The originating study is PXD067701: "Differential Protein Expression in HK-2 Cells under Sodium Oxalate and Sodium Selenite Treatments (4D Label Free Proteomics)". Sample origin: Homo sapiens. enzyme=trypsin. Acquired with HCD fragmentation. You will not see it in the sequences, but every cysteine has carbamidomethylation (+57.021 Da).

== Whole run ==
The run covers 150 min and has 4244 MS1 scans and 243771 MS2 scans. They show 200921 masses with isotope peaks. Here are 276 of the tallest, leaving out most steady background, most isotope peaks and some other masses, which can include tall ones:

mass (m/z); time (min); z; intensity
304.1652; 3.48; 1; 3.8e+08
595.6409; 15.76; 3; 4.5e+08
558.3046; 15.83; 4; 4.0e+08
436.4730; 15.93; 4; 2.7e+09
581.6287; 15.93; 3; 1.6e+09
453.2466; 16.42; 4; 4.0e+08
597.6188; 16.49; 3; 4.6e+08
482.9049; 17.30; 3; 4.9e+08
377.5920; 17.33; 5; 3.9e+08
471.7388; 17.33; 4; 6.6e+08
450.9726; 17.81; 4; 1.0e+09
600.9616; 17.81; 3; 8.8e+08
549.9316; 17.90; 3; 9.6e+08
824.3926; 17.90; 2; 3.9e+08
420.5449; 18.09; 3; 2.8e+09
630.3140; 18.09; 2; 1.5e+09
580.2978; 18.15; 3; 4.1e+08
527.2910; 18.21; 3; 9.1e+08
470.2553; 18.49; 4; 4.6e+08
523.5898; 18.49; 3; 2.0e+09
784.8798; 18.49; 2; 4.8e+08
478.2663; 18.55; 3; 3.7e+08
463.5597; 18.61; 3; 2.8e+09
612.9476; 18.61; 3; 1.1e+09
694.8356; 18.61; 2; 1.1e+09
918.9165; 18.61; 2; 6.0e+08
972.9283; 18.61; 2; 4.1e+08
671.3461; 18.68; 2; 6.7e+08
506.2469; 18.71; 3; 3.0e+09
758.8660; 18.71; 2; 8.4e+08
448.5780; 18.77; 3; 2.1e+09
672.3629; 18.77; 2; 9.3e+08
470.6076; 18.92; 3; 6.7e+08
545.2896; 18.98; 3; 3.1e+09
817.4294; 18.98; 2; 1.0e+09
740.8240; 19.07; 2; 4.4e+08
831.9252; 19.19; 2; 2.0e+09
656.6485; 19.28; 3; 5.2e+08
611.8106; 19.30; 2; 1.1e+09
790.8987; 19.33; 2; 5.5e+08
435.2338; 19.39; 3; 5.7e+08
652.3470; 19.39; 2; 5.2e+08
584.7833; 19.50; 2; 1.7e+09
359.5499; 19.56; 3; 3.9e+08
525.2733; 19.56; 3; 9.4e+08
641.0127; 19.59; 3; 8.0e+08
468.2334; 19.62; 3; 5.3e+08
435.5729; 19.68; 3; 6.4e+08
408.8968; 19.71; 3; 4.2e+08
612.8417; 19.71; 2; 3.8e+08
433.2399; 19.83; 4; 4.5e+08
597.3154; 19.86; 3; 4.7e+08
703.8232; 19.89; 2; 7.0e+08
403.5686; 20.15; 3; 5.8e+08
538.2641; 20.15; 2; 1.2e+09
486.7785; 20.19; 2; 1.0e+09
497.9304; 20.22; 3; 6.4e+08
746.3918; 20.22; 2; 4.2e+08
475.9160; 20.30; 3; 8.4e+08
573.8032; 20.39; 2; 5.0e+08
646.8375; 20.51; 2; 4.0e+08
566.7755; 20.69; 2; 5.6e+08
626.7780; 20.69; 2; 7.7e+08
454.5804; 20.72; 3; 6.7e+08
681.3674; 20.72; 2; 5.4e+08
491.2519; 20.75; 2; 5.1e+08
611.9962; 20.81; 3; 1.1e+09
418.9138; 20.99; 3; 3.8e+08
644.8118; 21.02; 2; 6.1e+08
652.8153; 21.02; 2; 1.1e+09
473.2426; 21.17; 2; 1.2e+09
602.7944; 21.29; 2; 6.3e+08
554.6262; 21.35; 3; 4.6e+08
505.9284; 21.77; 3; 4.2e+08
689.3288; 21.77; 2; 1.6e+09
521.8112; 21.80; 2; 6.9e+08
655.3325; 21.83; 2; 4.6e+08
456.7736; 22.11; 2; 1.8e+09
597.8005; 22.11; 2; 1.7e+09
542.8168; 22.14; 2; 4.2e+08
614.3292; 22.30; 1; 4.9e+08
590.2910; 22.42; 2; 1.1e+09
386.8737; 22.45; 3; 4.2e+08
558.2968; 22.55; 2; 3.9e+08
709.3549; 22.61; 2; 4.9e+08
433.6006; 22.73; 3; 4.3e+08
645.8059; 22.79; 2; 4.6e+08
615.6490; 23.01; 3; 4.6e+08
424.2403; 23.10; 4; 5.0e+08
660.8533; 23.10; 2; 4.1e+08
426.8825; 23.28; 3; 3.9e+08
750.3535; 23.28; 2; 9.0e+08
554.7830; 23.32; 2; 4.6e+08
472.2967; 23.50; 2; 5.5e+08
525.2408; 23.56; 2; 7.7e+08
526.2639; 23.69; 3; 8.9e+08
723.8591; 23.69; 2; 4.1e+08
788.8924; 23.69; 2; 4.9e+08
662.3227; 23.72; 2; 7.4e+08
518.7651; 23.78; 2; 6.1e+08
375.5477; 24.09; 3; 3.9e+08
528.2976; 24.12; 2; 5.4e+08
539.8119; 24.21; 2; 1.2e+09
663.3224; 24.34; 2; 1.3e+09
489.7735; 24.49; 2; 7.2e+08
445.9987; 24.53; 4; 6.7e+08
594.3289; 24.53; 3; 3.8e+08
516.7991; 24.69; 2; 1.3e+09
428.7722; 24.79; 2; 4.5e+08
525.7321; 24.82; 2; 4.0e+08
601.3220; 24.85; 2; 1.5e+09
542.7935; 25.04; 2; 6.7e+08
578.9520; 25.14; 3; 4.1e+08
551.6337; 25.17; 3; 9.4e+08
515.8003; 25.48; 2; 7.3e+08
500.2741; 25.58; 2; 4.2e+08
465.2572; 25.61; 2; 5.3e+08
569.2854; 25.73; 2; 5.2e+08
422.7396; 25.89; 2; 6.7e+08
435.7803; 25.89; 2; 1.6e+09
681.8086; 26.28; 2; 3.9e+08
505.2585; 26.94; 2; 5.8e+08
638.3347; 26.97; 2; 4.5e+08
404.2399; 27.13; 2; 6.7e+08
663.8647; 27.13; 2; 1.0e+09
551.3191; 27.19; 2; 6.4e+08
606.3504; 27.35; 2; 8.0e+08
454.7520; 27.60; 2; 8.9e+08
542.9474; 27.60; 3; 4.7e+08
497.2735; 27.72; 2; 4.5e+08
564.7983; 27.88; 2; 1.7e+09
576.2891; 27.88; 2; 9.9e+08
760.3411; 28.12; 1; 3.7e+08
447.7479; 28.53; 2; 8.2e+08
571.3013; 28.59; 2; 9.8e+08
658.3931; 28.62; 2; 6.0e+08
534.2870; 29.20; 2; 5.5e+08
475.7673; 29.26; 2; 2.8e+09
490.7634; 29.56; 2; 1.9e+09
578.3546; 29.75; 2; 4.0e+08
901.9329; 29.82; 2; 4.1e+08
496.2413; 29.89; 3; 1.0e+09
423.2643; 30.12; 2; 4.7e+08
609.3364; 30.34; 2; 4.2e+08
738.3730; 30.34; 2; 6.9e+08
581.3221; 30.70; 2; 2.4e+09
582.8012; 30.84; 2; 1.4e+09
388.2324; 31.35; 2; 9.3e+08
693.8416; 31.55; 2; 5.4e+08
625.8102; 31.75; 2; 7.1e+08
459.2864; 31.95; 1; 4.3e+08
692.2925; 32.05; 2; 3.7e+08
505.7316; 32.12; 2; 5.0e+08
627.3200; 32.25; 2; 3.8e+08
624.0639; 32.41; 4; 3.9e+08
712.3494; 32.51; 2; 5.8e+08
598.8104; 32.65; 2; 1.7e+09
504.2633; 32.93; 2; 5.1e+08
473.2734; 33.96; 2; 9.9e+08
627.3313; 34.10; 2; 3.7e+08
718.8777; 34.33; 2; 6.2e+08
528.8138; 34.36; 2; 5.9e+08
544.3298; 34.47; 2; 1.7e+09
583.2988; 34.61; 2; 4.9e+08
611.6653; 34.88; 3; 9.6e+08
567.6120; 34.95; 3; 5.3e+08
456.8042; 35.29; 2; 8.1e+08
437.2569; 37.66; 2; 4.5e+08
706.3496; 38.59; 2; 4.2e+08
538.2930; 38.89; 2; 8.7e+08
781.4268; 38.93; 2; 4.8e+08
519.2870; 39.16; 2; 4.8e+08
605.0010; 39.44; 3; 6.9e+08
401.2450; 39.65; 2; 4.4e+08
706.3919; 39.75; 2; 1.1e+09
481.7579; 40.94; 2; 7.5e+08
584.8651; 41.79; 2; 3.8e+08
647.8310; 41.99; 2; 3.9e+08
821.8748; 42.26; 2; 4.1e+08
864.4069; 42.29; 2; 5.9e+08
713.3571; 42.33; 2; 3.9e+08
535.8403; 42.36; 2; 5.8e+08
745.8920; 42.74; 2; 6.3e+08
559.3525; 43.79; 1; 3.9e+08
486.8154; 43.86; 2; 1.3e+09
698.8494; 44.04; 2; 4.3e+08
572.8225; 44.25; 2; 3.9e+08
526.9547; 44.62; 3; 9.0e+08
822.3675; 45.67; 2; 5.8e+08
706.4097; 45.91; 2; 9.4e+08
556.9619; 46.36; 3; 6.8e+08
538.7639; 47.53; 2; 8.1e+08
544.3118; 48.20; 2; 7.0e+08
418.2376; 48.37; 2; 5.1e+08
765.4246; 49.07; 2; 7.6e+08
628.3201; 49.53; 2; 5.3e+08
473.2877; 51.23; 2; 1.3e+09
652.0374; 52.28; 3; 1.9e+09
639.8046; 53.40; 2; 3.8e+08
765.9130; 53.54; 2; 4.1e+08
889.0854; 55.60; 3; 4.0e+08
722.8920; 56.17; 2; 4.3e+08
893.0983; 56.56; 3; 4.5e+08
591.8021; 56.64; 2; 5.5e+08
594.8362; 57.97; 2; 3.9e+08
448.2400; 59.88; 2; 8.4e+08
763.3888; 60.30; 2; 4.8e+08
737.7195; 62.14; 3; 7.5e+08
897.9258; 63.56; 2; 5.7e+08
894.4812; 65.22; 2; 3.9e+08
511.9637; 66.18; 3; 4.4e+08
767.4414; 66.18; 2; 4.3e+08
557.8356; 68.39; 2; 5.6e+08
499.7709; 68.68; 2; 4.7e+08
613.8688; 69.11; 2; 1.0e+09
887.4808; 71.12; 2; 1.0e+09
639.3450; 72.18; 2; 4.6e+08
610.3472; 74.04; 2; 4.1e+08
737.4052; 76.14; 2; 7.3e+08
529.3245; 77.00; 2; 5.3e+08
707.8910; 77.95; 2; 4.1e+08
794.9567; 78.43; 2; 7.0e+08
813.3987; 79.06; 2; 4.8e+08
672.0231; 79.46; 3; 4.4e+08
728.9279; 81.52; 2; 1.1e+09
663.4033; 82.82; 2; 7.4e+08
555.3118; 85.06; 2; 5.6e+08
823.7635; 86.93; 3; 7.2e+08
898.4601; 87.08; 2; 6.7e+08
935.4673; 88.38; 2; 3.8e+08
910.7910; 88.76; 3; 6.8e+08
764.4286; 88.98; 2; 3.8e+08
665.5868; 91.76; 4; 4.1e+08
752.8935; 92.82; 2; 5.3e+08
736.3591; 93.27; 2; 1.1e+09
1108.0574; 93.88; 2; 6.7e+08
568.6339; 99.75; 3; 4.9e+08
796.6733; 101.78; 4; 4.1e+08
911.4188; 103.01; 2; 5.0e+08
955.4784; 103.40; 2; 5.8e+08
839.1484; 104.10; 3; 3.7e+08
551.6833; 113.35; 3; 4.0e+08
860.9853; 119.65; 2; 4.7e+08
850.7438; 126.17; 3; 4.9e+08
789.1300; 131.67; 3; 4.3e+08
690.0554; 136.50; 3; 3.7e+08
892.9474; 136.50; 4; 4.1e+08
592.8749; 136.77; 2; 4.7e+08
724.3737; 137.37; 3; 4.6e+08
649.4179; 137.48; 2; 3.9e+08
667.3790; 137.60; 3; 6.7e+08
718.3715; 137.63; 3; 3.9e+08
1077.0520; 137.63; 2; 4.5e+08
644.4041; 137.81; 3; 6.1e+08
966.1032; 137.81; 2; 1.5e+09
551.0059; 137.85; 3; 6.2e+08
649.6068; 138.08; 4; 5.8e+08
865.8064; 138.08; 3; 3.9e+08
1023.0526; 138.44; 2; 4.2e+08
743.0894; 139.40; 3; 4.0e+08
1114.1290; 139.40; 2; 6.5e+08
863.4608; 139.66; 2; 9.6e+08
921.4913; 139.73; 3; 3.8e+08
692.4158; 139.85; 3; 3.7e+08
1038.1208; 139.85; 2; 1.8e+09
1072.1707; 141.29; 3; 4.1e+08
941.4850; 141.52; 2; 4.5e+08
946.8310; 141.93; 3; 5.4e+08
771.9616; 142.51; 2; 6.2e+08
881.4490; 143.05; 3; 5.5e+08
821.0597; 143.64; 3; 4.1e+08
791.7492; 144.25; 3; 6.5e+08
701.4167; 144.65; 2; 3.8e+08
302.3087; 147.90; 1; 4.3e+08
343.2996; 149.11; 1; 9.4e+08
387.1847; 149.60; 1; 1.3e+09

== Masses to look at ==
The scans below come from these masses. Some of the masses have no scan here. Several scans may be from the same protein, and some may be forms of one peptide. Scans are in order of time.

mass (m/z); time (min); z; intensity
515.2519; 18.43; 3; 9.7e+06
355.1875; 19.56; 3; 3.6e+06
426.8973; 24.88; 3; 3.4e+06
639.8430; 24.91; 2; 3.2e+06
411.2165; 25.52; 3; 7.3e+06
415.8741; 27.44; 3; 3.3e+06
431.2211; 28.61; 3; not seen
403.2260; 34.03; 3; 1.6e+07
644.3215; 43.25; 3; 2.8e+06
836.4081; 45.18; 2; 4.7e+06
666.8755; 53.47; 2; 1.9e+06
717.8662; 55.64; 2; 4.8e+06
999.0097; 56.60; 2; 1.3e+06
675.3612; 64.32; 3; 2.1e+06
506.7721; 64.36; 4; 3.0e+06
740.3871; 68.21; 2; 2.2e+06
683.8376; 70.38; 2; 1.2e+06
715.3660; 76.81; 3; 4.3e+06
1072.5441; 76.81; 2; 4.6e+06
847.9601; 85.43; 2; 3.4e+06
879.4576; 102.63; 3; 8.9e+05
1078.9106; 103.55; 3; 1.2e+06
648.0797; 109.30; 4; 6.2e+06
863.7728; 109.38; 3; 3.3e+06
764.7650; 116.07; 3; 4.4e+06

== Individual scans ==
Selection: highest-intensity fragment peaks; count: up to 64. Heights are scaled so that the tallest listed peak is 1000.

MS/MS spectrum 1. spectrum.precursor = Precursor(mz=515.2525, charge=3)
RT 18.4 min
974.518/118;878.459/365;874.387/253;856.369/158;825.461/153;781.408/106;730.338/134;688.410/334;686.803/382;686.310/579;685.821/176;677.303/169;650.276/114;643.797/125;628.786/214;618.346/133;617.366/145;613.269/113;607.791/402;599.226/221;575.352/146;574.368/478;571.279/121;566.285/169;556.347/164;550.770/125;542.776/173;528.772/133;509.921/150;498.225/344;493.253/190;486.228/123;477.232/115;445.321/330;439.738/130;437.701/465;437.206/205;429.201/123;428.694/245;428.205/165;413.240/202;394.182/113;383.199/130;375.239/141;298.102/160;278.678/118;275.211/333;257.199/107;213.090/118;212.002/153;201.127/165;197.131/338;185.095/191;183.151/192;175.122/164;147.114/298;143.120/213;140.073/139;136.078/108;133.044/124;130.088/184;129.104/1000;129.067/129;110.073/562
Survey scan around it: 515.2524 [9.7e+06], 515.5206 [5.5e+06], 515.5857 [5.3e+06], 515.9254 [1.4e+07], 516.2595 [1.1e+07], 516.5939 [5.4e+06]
Proposed peptide: ETVNDCHAEIISR (confidence 99%)
Source protein: Double-stranded RNA-specific adenosine deaminase (ADAR, P55265)
Explained peaks: 110.073 -> immonium H, 133.044 -> immonium C(cam), 175.122 -> y1, 213.090 -> b2-H2O, 375.239 -> y3, 413.240 -> y7 2+, 493.253 -> y8 2+, 550.770 -> y9 2+, 607.791 -> y10 2+, 617.366 -> y5, 688.410 -> y6, 825.461 -> y7

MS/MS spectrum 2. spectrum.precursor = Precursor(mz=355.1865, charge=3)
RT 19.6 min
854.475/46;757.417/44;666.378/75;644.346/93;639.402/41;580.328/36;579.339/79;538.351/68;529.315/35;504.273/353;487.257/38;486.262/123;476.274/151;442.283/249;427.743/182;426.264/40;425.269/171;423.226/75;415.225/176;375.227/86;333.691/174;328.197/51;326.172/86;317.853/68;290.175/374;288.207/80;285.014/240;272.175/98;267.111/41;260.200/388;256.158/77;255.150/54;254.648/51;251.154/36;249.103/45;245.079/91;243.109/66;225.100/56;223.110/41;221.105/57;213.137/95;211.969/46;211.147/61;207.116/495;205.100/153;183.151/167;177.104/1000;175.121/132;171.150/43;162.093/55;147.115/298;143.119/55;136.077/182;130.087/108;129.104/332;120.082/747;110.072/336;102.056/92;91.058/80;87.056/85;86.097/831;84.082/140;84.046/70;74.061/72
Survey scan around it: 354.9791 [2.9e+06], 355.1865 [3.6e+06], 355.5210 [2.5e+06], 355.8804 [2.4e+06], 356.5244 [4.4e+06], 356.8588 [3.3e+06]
Proposed peptide: SFYSHGLPR (confidence 99%)
Source protein: Double-stranded RNA-specific adenosine deaminase (ADAR, P55265)
Explained peaks: 86.097 -> immonium L/I, 110.072 -> immonium H, 120.082 -> immonium F, 136.077 -> immonium Y, 175.121 -> y1, 207.116 -> a2, 255.150 -> y2-NH3, 272.175 -> y2, 290.175 -> y5 2+, 333.691 -> y6 2+, 415.225 -> y7 2+, 442.283 -> y4, 579.339 -> y5, 666.378 -> y6

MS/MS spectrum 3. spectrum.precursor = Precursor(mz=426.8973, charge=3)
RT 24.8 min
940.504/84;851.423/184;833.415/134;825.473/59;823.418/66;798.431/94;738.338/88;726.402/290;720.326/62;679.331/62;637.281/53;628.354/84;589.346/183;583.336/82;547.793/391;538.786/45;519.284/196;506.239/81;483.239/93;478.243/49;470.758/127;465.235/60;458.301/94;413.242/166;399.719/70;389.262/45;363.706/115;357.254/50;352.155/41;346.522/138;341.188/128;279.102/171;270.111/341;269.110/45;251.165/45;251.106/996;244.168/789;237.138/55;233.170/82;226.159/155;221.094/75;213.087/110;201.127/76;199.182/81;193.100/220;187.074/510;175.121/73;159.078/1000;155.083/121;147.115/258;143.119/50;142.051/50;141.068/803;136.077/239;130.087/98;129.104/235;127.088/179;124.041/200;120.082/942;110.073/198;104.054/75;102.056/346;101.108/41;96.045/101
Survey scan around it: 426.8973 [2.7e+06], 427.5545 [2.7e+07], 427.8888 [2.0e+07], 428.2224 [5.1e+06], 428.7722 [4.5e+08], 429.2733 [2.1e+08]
Proposed peptide: GYLFSQGHLTR (confidence 35%); or NSSSSGTSLLTPK (confidence 15%); or none of these (confidence 50%)
Source protein: Double-stranded RNA-specific adenosine deaminase (ADAR, P55265), if the peptide is right
Explained peaks for the leading candidate: 110.073 -> immonium H, 120.082 -> immonium F, 136.077 -> immonium Y, 175.121 -> y1, 193.100 -> a2, 221.094 -> b2, 399.719 -> y7 2+, 583.336 -> y5, 798.431 -> y7

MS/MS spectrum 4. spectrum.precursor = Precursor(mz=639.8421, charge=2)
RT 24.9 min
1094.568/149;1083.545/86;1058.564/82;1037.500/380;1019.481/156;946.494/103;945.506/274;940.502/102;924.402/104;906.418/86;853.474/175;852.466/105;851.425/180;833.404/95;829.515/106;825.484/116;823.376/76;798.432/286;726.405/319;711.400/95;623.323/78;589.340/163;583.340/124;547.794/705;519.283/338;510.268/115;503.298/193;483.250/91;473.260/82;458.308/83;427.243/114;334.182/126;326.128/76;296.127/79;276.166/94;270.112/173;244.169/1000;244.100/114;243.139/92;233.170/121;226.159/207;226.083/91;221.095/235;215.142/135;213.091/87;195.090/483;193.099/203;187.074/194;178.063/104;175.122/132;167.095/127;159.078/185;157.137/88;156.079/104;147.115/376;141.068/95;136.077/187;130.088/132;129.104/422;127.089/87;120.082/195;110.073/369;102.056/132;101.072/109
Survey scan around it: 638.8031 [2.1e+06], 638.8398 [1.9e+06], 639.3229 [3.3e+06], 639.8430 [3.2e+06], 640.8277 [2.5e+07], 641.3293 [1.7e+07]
Proposed peptide: GYLFSQGHLTR (confidence 95%)
Source protein: Double-stranded RNA-specific adenosine deaminase (ADAR, P55265)
Explained peaks: 101.072 -> immonium Q, 110.073 -> immonium H, 120.082 -> immonium F, 136.077 -> immonium Y, 175.122 -> y1, 193.099 -> a2, 221.095 -> b2, 276.166 -> y2, 334.182 -> b3, 473.260 -> y8 2+, 583.340 -> y5, 711.400 -> y6, 798.432 -> y7, 945.506 -> y8

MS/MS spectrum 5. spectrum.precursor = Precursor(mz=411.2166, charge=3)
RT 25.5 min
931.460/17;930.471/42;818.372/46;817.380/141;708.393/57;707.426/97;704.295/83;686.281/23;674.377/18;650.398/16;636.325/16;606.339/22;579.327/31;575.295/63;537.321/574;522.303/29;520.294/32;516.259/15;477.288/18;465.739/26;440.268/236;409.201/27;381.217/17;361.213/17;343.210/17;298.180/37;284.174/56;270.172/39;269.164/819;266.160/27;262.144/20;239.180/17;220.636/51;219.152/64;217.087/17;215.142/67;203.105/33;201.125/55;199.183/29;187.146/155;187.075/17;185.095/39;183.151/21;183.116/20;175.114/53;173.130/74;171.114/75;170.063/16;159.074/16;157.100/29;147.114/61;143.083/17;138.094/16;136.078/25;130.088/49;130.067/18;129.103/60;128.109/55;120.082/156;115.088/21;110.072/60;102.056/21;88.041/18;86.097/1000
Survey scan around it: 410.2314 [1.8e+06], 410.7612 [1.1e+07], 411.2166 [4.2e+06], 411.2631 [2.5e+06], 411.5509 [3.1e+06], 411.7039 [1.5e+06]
Proposed peptide: VTTLLECMHK (confidence 95%)
Source protein: Double-stranded RNA-specific adenosine deaminase (ADAR, P55265)
Explained peaks: 86.097 -> immonium L/I, 102.056 -> immonium E, 110.072 -> immonium H, 129.103 -> y1-H2O, 130.088 -> y1-NH3, 147.114 -> y1, 173.130 -> a2, 183.116 -> b2-H2O, 201.125 -> b2, 284.174 -> y2, 465.739 -> y7 2+, 516.259 -> y8 2+, 686.281 -> y5-H2O, 704.295 -> y5, 817.380 -> y6, 930.471 -> y7

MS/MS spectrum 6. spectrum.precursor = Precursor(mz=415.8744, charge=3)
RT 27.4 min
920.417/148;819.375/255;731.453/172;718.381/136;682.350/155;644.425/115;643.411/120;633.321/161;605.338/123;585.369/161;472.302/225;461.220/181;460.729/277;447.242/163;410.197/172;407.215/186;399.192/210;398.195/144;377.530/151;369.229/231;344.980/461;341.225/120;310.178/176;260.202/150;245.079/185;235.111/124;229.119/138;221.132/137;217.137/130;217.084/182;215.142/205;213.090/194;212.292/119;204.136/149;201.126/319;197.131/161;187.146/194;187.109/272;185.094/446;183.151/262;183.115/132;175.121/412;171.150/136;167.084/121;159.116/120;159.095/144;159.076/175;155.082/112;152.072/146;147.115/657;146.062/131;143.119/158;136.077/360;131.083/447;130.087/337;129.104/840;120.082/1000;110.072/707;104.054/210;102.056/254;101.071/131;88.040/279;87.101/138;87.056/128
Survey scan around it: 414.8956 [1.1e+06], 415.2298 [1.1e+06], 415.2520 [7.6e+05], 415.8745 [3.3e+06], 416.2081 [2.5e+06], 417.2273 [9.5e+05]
Proposed peptide: DPLTGEWHYK (confidence 99%)
Source protein: Oxysterol-binding protein-related protein 8 (OSBPL8, Q9BZF1)
Explained peaks: 88.040 -> a1, 102.056 -> immonium E, 110.072 -> immonium H, 129.104 -> y1-H2O, 130.087 -> y1-NH3, 136.077 -> immonium Y, 147.115 -> y1, 159.095 -> immonium W, 185.094 -> a2, 213.090 -> b2, 310.178 -> y2, 377.530 -> y9 3+, 410.197 -> y6 2+, 447.242 -> y3, 460.729 -> y7 2+, 633.321 -> y4, 819.375 -> y6, 920.417 -> y7

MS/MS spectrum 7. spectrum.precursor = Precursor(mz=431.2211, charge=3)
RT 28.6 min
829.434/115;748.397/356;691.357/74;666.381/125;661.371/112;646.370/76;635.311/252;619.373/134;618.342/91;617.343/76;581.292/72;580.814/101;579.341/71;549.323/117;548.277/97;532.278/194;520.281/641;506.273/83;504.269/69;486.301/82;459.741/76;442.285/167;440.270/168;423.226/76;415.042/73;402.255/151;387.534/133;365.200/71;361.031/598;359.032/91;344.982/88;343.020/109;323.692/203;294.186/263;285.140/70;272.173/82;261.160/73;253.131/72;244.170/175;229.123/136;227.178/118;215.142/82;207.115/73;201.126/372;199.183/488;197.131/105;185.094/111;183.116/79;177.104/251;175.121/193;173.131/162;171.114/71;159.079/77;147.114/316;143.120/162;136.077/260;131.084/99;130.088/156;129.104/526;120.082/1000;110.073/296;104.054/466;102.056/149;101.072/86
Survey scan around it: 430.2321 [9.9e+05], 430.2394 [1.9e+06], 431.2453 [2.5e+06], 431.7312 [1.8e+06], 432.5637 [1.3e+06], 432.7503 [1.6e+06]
Against scan 2, the neutral mass is about 228.10 Da heavier. Shared peaks include that scan's y1, y2, y4, y5 and y6.
Proposed peptide: MPSFYSHGLPR (confidence 85%); or none of these (confidence 15%)
Source protein: Double-stranded RNA-specific adenosine deaminase (ADAR, P55265)
Explained peaks: 104.054 -> immonium M, 110.073 -> immonium H, 120.082 -> immonium F, 136.077 -> immonium Y, 175.121 -> y1, 272.173 -> y2, 442.285 -> y4, 532.278 -> y9 2+, 579.341 -> y5, 580.814 -> y10 2+, 666.381 -> y6, 829.434 -> y7

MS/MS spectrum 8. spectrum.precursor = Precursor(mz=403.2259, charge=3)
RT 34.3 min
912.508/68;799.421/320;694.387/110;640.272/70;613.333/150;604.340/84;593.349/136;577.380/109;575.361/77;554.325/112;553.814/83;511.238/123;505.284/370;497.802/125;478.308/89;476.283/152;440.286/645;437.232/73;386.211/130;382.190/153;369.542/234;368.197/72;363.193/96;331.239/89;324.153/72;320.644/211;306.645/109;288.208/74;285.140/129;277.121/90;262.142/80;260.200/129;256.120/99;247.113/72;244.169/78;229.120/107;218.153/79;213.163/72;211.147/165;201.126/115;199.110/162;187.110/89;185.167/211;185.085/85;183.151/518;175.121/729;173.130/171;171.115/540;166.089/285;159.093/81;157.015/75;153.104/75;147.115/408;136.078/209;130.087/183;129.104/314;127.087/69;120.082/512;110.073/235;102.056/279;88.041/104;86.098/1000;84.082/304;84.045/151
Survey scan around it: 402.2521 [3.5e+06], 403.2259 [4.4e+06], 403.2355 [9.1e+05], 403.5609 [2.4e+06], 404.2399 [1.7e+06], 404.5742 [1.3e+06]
Proposed peptide: TPPIWHLTDK (confidence 99%)
Source protein: Double-stranded RNA-specific adenosine deaminase (ADAR, P55265)
Explained peaks: 84.082 -> immonium K-NH3, 86.098 -> immonium L/I, 88.041 -> immonium D, 110.073 -> immonium H, 129.104 -> y1-H2O, 130.087 -> y1-NH3, 147.115 -> y1, 159.093 -> immonium W, 171.115 -> a2, 199.110 -> b2, 262.142 -> y2, 363.193 -> y3, 369.542 -> y9 3+, 437.232 -> int. IWH, 476.283 -> y4, 505.284 -> y8 2+, 553.814 -> y9 2+, 613.333 -> y5, 799.421 -> y6, 912.508 -> y7

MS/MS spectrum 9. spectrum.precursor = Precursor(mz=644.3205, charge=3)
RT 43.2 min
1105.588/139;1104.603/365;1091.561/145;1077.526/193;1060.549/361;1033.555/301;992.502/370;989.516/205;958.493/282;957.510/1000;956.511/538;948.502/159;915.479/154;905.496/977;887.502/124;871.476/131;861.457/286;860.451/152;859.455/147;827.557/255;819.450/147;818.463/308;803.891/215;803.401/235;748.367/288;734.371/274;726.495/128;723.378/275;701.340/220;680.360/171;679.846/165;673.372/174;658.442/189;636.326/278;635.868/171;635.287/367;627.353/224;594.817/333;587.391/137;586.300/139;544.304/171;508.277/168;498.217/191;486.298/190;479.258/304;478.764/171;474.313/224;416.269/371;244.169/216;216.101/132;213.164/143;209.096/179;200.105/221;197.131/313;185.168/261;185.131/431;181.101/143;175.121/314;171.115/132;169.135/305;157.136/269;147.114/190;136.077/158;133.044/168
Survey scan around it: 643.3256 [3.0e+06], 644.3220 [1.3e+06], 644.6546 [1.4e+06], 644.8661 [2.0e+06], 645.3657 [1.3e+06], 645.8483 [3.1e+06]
Proposed peptide: EPVCSGLQAQILHCYR (confidence 90%)
Source protein: MICOS complex subunit MIC25 (CHCHD6, Q9BRQ6)
Explained peaks: 133.044 -> immonium C(cam), 136.077 -> immonium Y, 175.121 -> y1, 209.096 -> b2-H2O, 498.217 -> y3, 586.300 -> y9-NH3 2+, 594.817 -> y9 2+, 635.287 -> y4, 679.846 -> y11 2+, 723.378 -> y12 2+, 748.367 -> y5, 803.401 -> y13 2+, 861.457 -> y6, 989.516 -> y7, 1060.549 -> y8

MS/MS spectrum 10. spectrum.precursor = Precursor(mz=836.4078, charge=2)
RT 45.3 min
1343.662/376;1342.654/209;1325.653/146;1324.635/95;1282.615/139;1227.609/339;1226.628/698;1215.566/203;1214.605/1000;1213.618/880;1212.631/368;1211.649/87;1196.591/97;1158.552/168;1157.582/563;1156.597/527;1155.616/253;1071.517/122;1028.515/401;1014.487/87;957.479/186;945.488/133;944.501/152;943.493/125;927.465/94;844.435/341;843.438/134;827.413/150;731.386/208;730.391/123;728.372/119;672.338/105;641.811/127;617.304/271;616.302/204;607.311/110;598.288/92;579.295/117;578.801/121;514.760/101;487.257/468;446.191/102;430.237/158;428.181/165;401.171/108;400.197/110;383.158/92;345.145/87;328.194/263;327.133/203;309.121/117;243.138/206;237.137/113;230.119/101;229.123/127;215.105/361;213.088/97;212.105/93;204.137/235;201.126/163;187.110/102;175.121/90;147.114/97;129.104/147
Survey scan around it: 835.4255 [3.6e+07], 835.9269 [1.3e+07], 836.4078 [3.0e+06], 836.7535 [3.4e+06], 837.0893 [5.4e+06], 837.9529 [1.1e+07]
Proposed peptide: ESQTPTPSATSFFSGK (confidence 99%)
Source protein: Double-stranded RNA-specific adenosine deaminase (ADAR, P55265)
Explained peaks: 129.104 -> y1-H2O, 147.114 -> y1, 187.110 -> y2-NH3, 204.137 -> y2, 327.133 -> b3-H2O, 345.145 -> b3, 428.181 -> b4-H2O, 446.191 -> b4, 514.760 -> y10 2+, 672.338 -> y6, 728.372 -> y14 2+, 827.413 -> prec-H2O 2+, 844.435 -> y8, 1028.515 -> y10, 1226.628 -> y12

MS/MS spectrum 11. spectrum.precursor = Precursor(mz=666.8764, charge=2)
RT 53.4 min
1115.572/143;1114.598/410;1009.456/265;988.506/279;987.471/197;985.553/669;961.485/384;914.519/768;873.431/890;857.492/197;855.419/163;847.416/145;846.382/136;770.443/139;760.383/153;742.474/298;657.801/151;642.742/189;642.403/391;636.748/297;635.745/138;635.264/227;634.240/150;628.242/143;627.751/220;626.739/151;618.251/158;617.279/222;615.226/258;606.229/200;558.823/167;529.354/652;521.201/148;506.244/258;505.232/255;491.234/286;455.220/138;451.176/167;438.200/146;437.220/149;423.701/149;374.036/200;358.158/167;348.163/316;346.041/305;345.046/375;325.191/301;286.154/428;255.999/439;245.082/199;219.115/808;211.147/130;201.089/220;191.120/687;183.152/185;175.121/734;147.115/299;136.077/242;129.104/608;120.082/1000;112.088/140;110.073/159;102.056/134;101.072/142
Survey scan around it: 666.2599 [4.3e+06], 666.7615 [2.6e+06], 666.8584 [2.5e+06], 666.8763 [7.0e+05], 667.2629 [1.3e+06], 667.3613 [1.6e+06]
Proposed peptide: LTNSFQPSLLGR (confidence 45%); or none of these (confidence 55%)
Source protein: Double-stranded RNA-specific adenosine deaminase (ADAR, P55265), if the peptide is right
Explained peaks: 101.072 -> immonium Q, 112.088 -> immonium R-NH3, 120.082 -> immonium F, 175.121 -> y1, 642.403 -> y6, 770.443 -> y7, 988.506 -> b9

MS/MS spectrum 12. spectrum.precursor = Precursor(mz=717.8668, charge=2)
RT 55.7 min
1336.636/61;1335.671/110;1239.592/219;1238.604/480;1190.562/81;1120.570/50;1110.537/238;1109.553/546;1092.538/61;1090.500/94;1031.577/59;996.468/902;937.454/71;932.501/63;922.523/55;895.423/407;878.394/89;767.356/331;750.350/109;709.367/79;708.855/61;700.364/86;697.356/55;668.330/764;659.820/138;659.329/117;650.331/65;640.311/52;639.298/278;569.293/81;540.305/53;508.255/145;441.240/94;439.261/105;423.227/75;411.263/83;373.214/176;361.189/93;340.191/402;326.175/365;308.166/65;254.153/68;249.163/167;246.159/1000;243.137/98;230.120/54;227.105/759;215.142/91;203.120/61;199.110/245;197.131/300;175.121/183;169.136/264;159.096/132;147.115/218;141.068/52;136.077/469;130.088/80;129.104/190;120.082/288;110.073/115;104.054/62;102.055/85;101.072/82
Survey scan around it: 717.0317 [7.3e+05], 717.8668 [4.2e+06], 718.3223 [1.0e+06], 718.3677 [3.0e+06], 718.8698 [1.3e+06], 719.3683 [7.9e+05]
Proposed peptide: VPELTQQMFDAR (confidence 99%)
Source protein: Tubulin beta-6 chain (TUBB6, Q9BUF5)
Explained peaks: 101.072 -> immonium Q, 102.055 -> immonium E, 104.054 -> immonium M, 120.082 -> immonium F, 169.136 -> a2, 175.121 -> y1, 197.131 -> b2, 199.110 -> int. PE-CO, 215.142 -> int. LT, 227.105 -> int. PE, 243.137 -> int. EL, 246.159 -> y2, 308.166 -> b3-H2O, 326.175 -> b3, 340.191 -> int. PEL, 361.189 -> y3, 411.263 -> a4, 439.261 -> b4, 441.240 -> int. PELT, 508.255 -> y4, 540.305 -> b5, 639.298 -> y5, 659.329 -> y11-H2O 2+, 659.820 -> y11-NH3 2+, 668.330 -> y11 2+, 697.356 -> int. PELTQQ, 708.855 -> prec-H2O 2+, 767.356 -> y6, 878.394 -> y7-NH3, 895.423 -> y7, 996.468 -> y8, 1092.538 -> y9-NH3, 1109.553 -> y9, 1238.604 -> y10

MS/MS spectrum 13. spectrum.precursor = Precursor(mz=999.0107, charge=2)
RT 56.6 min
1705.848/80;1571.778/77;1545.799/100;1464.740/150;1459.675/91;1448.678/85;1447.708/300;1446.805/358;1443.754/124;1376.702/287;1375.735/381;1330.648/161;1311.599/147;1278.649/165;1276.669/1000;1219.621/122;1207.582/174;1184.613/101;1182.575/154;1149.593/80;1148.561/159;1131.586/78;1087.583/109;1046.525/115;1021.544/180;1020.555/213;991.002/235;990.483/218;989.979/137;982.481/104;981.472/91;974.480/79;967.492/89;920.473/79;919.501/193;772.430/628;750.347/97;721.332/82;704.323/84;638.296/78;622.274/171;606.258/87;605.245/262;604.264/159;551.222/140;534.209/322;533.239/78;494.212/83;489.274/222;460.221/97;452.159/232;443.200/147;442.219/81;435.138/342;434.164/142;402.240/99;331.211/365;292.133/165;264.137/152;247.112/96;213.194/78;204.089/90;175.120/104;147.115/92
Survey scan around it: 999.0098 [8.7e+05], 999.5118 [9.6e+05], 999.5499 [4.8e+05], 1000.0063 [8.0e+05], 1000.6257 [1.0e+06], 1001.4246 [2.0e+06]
Proposed peptide: QYCVAVGAQTFPSVSAPSK (confidence 99%)
Source protein: Double-stranded RNA-specific adenosine deaminase (ADAR, P55265)
Explained peaks: 147.115 -> y1, 264.137 -> a2, 292.133 -> b2, 402.240 -> y4, 435.138 -> b3-NH3, 452.159 -> b3, 489.274 -> y5, 494.212 -> int. YCVA, 534.209 -> b4-NH3, 604.264 -> b5-H2O, 605.245 -> b5-NH3, 622.274 -> b5, 704.323 -> b6-NH3, 772.430 -> y8, 919.501 -> y9, 990.483 -> prec-NH3 2+, 1020.555 -> y10, 1131.586 -> y11-NH3, 1207.582 -> b11-H2O, 1276.669 -> y13, 1375.735 -> y14

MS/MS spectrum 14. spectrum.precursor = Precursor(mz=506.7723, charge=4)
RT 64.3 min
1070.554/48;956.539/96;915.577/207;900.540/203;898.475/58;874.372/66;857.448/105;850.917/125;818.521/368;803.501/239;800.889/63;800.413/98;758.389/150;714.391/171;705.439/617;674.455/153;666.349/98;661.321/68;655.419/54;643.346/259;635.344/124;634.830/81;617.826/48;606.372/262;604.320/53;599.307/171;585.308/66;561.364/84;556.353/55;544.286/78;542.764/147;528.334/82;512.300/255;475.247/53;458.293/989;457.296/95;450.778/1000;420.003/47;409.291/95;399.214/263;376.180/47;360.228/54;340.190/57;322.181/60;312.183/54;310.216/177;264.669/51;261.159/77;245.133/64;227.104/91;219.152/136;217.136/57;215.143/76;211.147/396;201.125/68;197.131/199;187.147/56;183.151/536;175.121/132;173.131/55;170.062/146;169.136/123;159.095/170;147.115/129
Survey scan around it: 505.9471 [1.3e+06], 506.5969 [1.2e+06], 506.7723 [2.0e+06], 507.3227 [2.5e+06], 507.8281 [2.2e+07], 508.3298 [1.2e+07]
Proposed peptide: LPLTGSTFHDQIAMLSHR (confidence 99%)
Source protein: Double-stranded RNA-specific adenosine deaminase (ADAR, P55265)
Explained peaks: 175.121 -> y1, 183.151 -> a2, 211.147 -> b2, 312.183 -> y2, 399.214 -> y3, 512.300 -> y4, 599.307 -> b11 2+, 643.346 -> y5, 850.917 -> y15 2+, 1070.554 -> y9

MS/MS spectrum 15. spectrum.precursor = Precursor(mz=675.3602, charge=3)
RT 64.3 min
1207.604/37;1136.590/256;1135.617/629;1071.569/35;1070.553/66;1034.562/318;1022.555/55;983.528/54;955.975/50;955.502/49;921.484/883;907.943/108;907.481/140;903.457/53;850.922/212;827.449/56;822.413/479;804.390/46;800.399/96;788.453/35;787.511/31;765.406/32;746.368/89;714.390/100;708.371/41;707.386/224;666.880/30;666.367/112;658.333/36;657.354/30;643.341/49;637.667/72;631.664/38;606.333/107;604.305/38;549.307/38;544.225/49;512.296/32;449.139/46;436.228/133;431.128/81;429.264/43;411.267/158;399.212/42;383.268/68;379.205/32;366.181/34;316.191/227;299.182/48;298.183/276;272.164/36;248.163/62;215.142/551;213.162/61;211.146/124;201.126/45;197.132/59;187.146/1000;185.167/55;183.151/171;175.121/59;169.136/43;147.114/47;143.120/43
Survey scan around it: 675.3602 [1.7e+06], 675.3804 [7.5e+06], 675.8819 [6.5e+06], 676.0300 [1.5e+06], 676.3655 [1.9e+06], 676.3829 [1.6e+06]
Same neutral mass as scan 14, in a different charge state and at about the same time. Shared peaks include scan 14's b2, y1, y3, y4, y5, y9 and y15 2+.
Proposed peptide: LPLTGSTFHDQIAMLSHR (confidence 90%)
Source protein: Double-stranded RNA-specific adenosine deaminase (ADAR, P55265)
Explained peaks: 175.121 -> y1, 183.151 -> a2, 211.146 -> b2, 399.212 -> y3, 512.296 -> y4, 604.305 -> y10 2+, 643.341 -> y5, 800.399 -> y14 2+, 827.449 -> y7, 850.922 -> y15 2+, 955.502 -> y8, 955.975 -> y17 2+, 1070.553 -> y9, 1207.604 -> y10

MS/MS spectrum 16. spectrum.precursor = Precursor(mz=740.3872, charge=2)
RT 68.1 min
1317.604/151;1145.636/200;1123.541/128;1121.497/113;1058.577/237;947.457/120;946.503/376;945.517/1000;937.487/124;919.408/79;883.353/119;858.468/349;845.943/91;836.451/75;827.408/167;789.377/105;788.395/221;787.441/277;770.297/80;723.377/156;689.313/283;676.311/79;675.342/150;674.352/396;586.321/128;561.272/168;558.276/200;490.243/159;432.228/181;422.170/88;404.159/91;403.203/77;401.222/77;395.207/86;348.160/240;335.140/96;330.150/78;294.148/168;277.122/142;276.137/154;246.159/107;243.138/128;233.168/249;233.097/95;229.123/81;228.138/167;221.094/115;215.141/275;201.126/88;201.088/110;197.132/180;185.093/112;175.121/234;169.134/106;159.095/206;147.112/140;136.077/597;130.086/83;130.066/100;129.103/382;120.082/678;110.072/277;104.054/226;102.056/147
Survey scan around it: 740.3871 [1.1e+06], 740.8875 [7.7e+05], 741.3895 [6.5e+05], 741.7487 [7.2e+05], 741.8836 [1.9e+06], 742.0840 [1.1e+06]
Proposed peptide: YGNSLSAILEGEAR (confidence 99%)
Source protein: Oxysterol-binding protein-related protein 8 (OSBPL8, Q9BZF1)
Explained peaks: 102.056 -> immonium E, 136.077 -> immonium Y, 175.121 -> y1, 221.094 -> b2, 246.159 -> y2, 335.140 -> b3, 404.159 -> b4-H2O, 422.170 -> b4, 432.228 -> y4, 561.272 -> y5, 674.352 -> y6, 676.311 -> b7-NH3, 787.441 -> y7, 788.395 -> b8-H2O, 789.377 -> b8-NH3, 858.468 -> y8, 945.517 -> y9, 1058.577 -> y10, 1145.636 -> y11

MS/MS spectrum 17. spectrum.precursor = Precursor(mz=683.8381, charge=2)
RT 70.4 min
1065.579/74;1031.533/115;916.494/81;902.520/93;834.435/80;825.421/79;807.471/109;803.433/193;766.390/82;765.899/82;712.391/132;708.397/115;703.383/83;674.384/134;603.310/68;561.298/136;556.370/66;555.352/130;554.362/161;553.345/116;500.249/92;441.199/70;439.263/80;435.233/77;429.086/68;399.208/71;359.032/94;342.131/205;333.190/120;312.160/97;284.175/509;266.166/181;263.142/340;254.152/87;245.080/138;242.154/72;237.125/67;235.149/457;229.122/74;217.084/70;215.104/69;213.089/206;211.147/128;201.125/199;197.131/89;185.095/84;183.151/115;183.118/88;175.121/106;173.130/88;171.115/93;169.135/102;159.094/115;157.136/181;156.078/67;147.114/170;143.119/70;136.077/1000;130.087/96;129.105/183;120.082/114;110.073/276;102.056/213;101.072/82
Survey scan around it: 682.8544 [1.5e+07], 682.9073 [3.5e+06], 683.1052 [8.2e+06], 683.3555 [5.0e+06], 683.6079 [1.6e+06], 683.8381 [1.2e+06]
Proposed peptide: DGYDLEILDGTR (confidence 95%)
Source protein: Double-stranded RNA-specific adenosine deaminase (ADAR, P55265)
Explained peaks: 102.056 -> immonium E, 136.077 -> immonium Y, 175.121 -> y1, 333.190 -> y3, 561.298 -> y5, 674.384 -> y6, 803.433 -> y7, 916.494 -> y8, 1031.533 -> y9

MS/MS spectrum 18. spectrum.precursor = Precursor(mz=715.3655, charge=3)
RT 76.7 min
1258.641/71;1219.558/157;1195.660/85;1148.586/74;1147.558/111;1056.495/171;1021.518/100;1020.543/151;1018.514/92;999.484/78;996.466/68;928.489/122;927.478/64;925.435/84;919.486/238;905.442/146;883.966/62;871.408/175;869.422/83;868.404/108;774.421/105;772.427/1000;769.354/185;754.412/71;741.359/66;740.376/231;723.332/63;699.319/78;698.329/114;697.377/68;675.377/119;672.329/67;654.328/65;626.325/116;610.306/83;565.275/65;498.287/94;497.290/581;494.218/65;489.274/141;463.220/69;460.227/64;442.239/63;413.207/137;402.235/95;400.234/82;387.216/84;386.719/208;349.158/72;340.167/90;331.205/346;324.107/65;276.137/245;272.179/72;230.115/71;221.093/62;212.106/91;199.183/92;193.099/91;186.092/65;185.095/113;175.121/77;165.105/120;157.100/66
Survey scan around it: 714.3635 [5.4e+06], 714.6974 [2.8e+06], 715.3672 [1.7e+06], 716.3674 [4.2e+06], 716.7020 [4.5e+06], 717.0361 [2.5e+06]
Relative to scan 13, the neutral mass is about 147.07 Da heavier. Shared peaks include that scan's y4, y5, y8, y9 and y10. Moved by the same mass: that scan's b5 to 769.354 (b6 here).
Proposed peptide: FQYCVAVGAQTFPSVSAPSK (confidence 99%)
Source protein: Double-stranded RNA-specific adenosine deaminase (ADAR, P55265)
Explained peaks: 157.100 -> y3-H2O 2+, 276.137 -> b2, 331.205 -> y3, 386.719 -> y8 2+, 402.235 -> y4, 489.274 -> y5, 675.377 -> y7, 754.412 -> y8-H2O, 769.354 -> b6, 772.427 -> y8, 868.404 -> b7, 919.486 -> y9, 925.435 -> b8, 996.466 -> b9, 1020.543 -> y10, 1148.586 -> y11, 1258.641 -> y13-H2O

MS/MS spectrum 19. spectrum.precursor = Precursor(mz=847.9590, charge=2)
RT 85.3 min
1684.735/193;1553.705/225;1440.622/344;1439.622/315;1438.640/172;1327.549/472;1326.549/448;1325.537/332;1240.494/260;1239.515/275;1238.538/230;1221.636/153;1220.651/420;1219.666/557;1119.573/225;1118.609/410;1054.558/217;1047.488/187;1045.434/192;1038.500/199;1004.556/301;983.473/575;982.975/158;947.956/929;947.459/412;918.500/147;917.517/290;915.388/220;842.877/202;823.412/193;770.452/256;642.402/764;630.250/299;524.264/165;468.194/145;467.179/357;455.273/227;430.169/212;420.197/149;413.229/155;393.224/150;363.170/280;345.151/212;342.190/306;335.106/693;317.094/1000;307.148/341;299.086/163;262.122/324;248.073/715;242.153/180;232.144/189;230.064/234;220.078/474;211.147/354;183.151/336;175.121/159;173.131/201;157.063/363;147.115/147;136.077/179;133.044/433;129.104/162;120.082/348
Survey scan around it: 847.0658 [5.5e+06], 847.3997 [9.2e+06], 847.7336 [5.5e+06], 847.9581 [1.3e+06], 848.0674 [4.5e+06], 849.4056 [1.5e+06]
Proposed peptide: FNTLTNSFQPSLLGR (confidence 99%)
Source protein: Double-stranded RNA-specific adenosine deaminase (ADAR, P55265)
Explained peaks: 120.082 -> immonium F, 175.121 -> y1, 232.144 -> y2, 262.122 -> b2, 363.170 -> b3, 642.402 -> y6, 770.452 -> y7, 1004.556 -> y9, 1118.609 -> y10, 1219.666 -> y11

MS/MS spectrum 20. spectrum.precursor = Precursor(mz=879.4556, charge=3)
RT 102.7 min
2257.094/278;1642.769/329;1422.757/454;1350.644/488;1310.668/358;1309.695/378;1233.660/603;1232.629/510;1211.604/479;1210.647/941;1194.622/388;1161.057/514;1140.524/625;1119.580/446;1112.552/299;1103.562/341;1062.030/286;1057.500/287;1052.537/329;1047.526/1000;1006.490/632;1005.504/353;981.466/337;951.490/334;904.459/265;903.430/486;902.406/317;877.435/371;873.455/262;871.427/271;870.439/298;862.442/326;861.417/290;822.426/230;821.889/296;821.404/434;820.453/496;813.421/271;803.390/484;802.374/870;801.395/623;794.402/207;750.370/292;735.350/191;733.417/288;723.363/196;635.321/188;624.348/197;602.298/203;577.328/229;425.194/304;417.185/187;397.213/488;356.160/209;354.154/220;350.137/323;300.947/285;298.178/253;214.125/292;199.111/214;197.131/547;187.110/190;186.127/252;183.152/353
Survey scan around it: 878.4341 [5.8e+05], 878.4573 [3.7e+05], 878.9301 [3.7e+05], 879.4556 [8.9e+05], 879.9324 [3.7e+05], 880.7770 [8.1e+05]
Proposed peptide: LTTPTYGDLN(deam)HLVSATMSGVTTSLR (confidence 60%); or none of these (confidence 40%)
Source protein: Tubulin beta-6 chain (TUBB6, Q9BUF5), if the peptide is right
Explained peaks: 197.131 -> b2-H2O, 298.178 -> b3-H2O, 577.328 -> y5, 733.417 -> y7, 820.453 -> y8, 873.455 -> prec-H2O 3+, 951.490 -> y9, 1052.537 -> y10, 1062.030 -> y20 2+, 1103.562 -> y21-H2O 2+, 1112.552 -> y21 2+, 1161.057 -> y22 2+, 1211.604 -> y23 2+, 1309.695 -> y13, 1422.757 -> y14

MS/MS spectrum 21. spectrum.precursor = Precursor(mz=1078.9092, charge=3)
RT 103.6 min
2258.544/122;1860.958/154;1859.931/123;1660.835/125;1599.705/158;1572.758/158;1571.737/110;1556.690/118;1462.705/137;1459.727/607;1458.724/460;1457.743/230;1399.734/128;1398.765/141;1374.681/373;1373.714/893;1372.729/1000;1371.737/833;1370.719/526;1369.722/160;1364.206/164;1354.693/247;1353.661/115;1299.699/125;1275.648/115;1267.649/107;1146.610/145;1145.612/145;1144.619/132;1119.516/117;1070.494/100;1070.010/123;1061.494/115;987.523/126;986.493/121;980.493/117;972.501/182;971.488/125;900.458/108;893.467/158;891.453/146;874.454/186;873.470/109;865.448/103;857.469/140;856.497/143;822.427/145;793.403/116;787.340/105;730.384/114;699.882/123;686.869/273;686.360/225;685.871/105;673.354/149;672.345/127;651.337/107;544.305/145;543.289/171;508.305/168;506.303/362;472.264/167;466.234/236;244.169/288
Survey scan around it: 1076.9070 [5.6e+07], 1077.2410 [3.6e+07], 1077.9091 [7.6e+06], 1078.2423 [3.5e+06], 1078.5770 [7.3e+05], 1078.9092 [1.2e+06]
Proposed peptide: unknown

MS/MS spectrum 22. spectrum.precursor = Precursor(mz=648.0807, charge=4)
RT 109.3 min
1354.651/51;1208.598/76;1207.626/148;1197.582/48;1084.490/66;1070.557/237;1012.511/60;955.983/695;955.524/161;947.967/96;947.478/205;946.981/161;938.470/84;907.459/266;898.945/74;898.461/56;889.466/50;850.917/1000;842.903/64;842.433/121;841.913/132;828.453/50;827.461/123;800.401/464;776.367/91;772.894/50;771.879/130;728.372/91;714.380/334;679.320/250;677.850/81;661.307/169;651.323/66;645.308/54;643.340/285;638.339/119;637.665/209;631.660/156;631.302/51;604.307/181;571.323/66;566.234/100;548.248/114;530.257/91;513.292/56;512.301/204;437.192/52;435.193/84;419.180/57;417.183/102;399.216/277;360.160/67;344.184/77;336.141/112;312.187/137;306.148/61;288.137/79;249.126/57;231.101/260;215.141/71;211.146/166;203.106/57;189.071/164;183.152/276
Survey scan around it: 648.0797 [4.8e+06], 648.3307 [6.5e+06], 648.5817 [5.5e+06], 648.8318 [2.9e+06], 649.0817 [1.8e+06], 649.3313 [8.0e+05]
Compared with scan 14, the neutral mass is about 565.23 Da heavier. The peaks in common include that scan's y2, y3, y4, y5, y9 and y15 2+. Moved by the same mass: scan 14's b2 to 776.367 (b7 here).
Proposed peptide: MGFTELPLTGSTFHDQIAMLSHR (confidence 99%)
Source protein: a variant or close relative of Double-stranded RNA-specific adenosine deaminase (ADAR, P55265)
Explained peaks: 183.152 -> int. LP-CO, 189.071 -> b2, 203.106 -> int. TE-CO, 211.146 -> int. LP, 215.141 -> int. LT, 231.101 -> int. TE, 249.126 -> int. FT, 288.137 -> int. GFT-H2O, 306.148 -> int. GFT, 312.187 -> y2, 336.141 -> b3, 344.184 -> int. TEL, 399.216 -> y3, 419.180 -> b4-H2O, 435.193 -> int. GFTE, 437.192 -> b4, 512.301 -> y4, 566.234 -> b5, 604.307 -> y10 2+, 637.665 -> y17 3+, 643.340 -> y5, 651.323 -> a6, 661.307 -> b6-H2O, 677.850 -> y11 2+, 679.320 -> b6, 714.380 -> y6, 728.372 -> y12 2+, 771.879 -> y13 2+, 776.367 -> b7, 800.401 -> y14 2+, 827.461 -> y7, 841.913 -> y15-H2O 2+, 850.917 -> y15 2+, 889.466 -> b8, 898.461 -> y16-H2O 2+, 898.945 -> y16-NH3 2+, 907.459 -> y16 2+, 938.470 -> b17 2+, 946.981 -> y17-H2O 2+, 947.478 -> y17-NH3 2+, 955.524 -> y8, 955.983 -> y17 2+, 1012.511 -> y18 2+, 1070.557 -> y9, 1207.626 -> y10, 1354.651 -> y11

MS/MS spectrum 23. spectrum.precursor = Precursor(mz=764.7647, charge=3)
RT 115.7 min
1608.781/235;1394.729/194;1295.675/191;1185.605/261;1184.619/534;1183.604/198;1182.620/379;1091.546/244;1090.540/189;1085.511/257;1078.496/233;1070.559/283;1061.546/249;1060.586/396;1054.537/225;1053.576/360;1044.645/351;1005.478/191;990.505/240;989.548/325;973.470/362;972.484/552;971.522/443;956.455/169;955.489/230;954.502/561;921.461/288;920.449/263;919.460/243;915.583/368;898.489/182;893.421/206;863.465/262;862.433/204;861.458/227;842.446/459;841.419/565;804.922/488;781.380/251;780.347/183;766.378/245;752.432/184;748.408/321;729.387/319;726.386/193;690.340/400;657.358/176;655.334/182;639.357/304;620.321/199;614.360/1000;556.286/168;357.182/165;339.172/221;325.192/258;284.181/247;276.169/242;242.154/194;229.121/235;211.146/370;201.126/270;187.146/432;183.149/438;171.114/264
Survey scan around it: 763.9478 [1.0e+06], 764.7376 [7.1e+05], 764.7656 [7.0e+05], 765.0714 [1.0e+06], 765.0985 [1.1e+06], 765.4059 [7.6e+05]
Proposed peptide: GIGGTASLEEGPQHVTVLQLKR isolated at M+2 (confidence 25%); or SLGDLGPFPREVGRGAPLAPGAR isolated at M+2 (confidence 10%); or none of these (confidence 65%)
Source protein: Kinesin-like protein KIF27 (KIF27, Q86VH2), if the peptide is right
Explained peaks for the leading candidate: 171.114 -> b2, 639.357 -> b8-H2O, 657.358 -> b8, 1060.586 -> y20 2+

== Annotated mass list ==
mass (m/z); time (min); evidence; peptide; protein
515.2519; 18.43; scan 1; ETVNDCHAEIISR; ADAR
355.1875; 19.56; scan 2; SFYSHGLPR; ADAR
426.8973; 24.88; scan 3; GYLFSQGHLTR (only a guess); ADAR, if the peptide is right
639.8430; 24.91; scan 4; GYLFSQGHLTR; ADAR
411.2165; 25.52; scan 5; VTTLLECMHK; ADAR
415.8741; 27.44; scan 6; DPLTGEWHYK; OSBPL8
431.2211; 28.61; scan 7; MPSFYSHGLPR; ADAR
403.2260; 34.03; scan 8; TPPIWHLTDK; ADAR
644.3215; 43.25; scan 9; EPVCSGLQAQILHCYR; CHCHD6
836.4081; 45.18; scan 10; ESQTPTPSATSFFSGK; ADAR
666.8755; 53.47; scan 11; LTNSFQPSLLGR (only a guess); ADAR, if the peptide is right
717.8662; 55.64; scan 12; VPELTQQMFDAR; TUBB6
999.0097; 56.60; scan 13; QYCVAVGAQTFPSVSAPSK; ADAR
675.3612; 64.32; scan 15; LPLTGSTFHDQIAMLSHR; ADAR
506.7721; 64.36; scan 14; LPLTGSTFHDQIAMLSHR; ADAR
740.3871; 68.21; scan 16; YGNSLSAILEGEAR; OSBPL8
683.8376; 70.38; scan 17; DGYDLEILDGTR; ADAR
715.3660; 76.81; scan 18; FQYCVAVGAQTFPSVSAPSK; ADAR
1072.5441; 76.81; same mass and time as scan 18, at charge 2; FQYCVAVGAQTFPSVSAPSK; ADAR
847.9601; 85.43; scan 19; FNTLTNSFQPSLLGR; ADAR
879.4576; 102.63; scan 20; LTTPTYGDLN(deam)HLVSATMSGVTTSLR (uncertain); TUBB6, if the peptide is right
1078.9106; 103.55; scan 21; unknown; -
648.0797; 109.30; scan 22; MGFTELPLTGSTFHDQIAMLSHR; a variant or close relative of ADAR
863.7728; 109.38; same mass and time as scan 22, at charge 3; MGFTELPLTGSTFHDQIAMLSHR; a variant or close relative of ADAR
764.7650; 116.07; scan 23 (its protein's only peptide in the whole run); GIGGTASLEEGPQHVTVLQLKR isolated at M+2 (only a guess); KIF27, if the peptide is right (rests on one peptide)

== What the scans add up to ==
- Scans 1, 2, 4, 5, 7, 8, 10, 13, 14, 15, 17, 18, 19 and 22: 13 peptides of Double-stranded RNA-specific adenosine deaminase (ADAR, P55265) or of its close relatives. Scans 3 and 11 may belong here too.
- Scans 6 and 16: 2 peptides of Oxysterol-binding protein-related protein 8 (OSBPL8, Q9BZF1). These scans cover residues 543-556 and 735-744 of its 889 residues.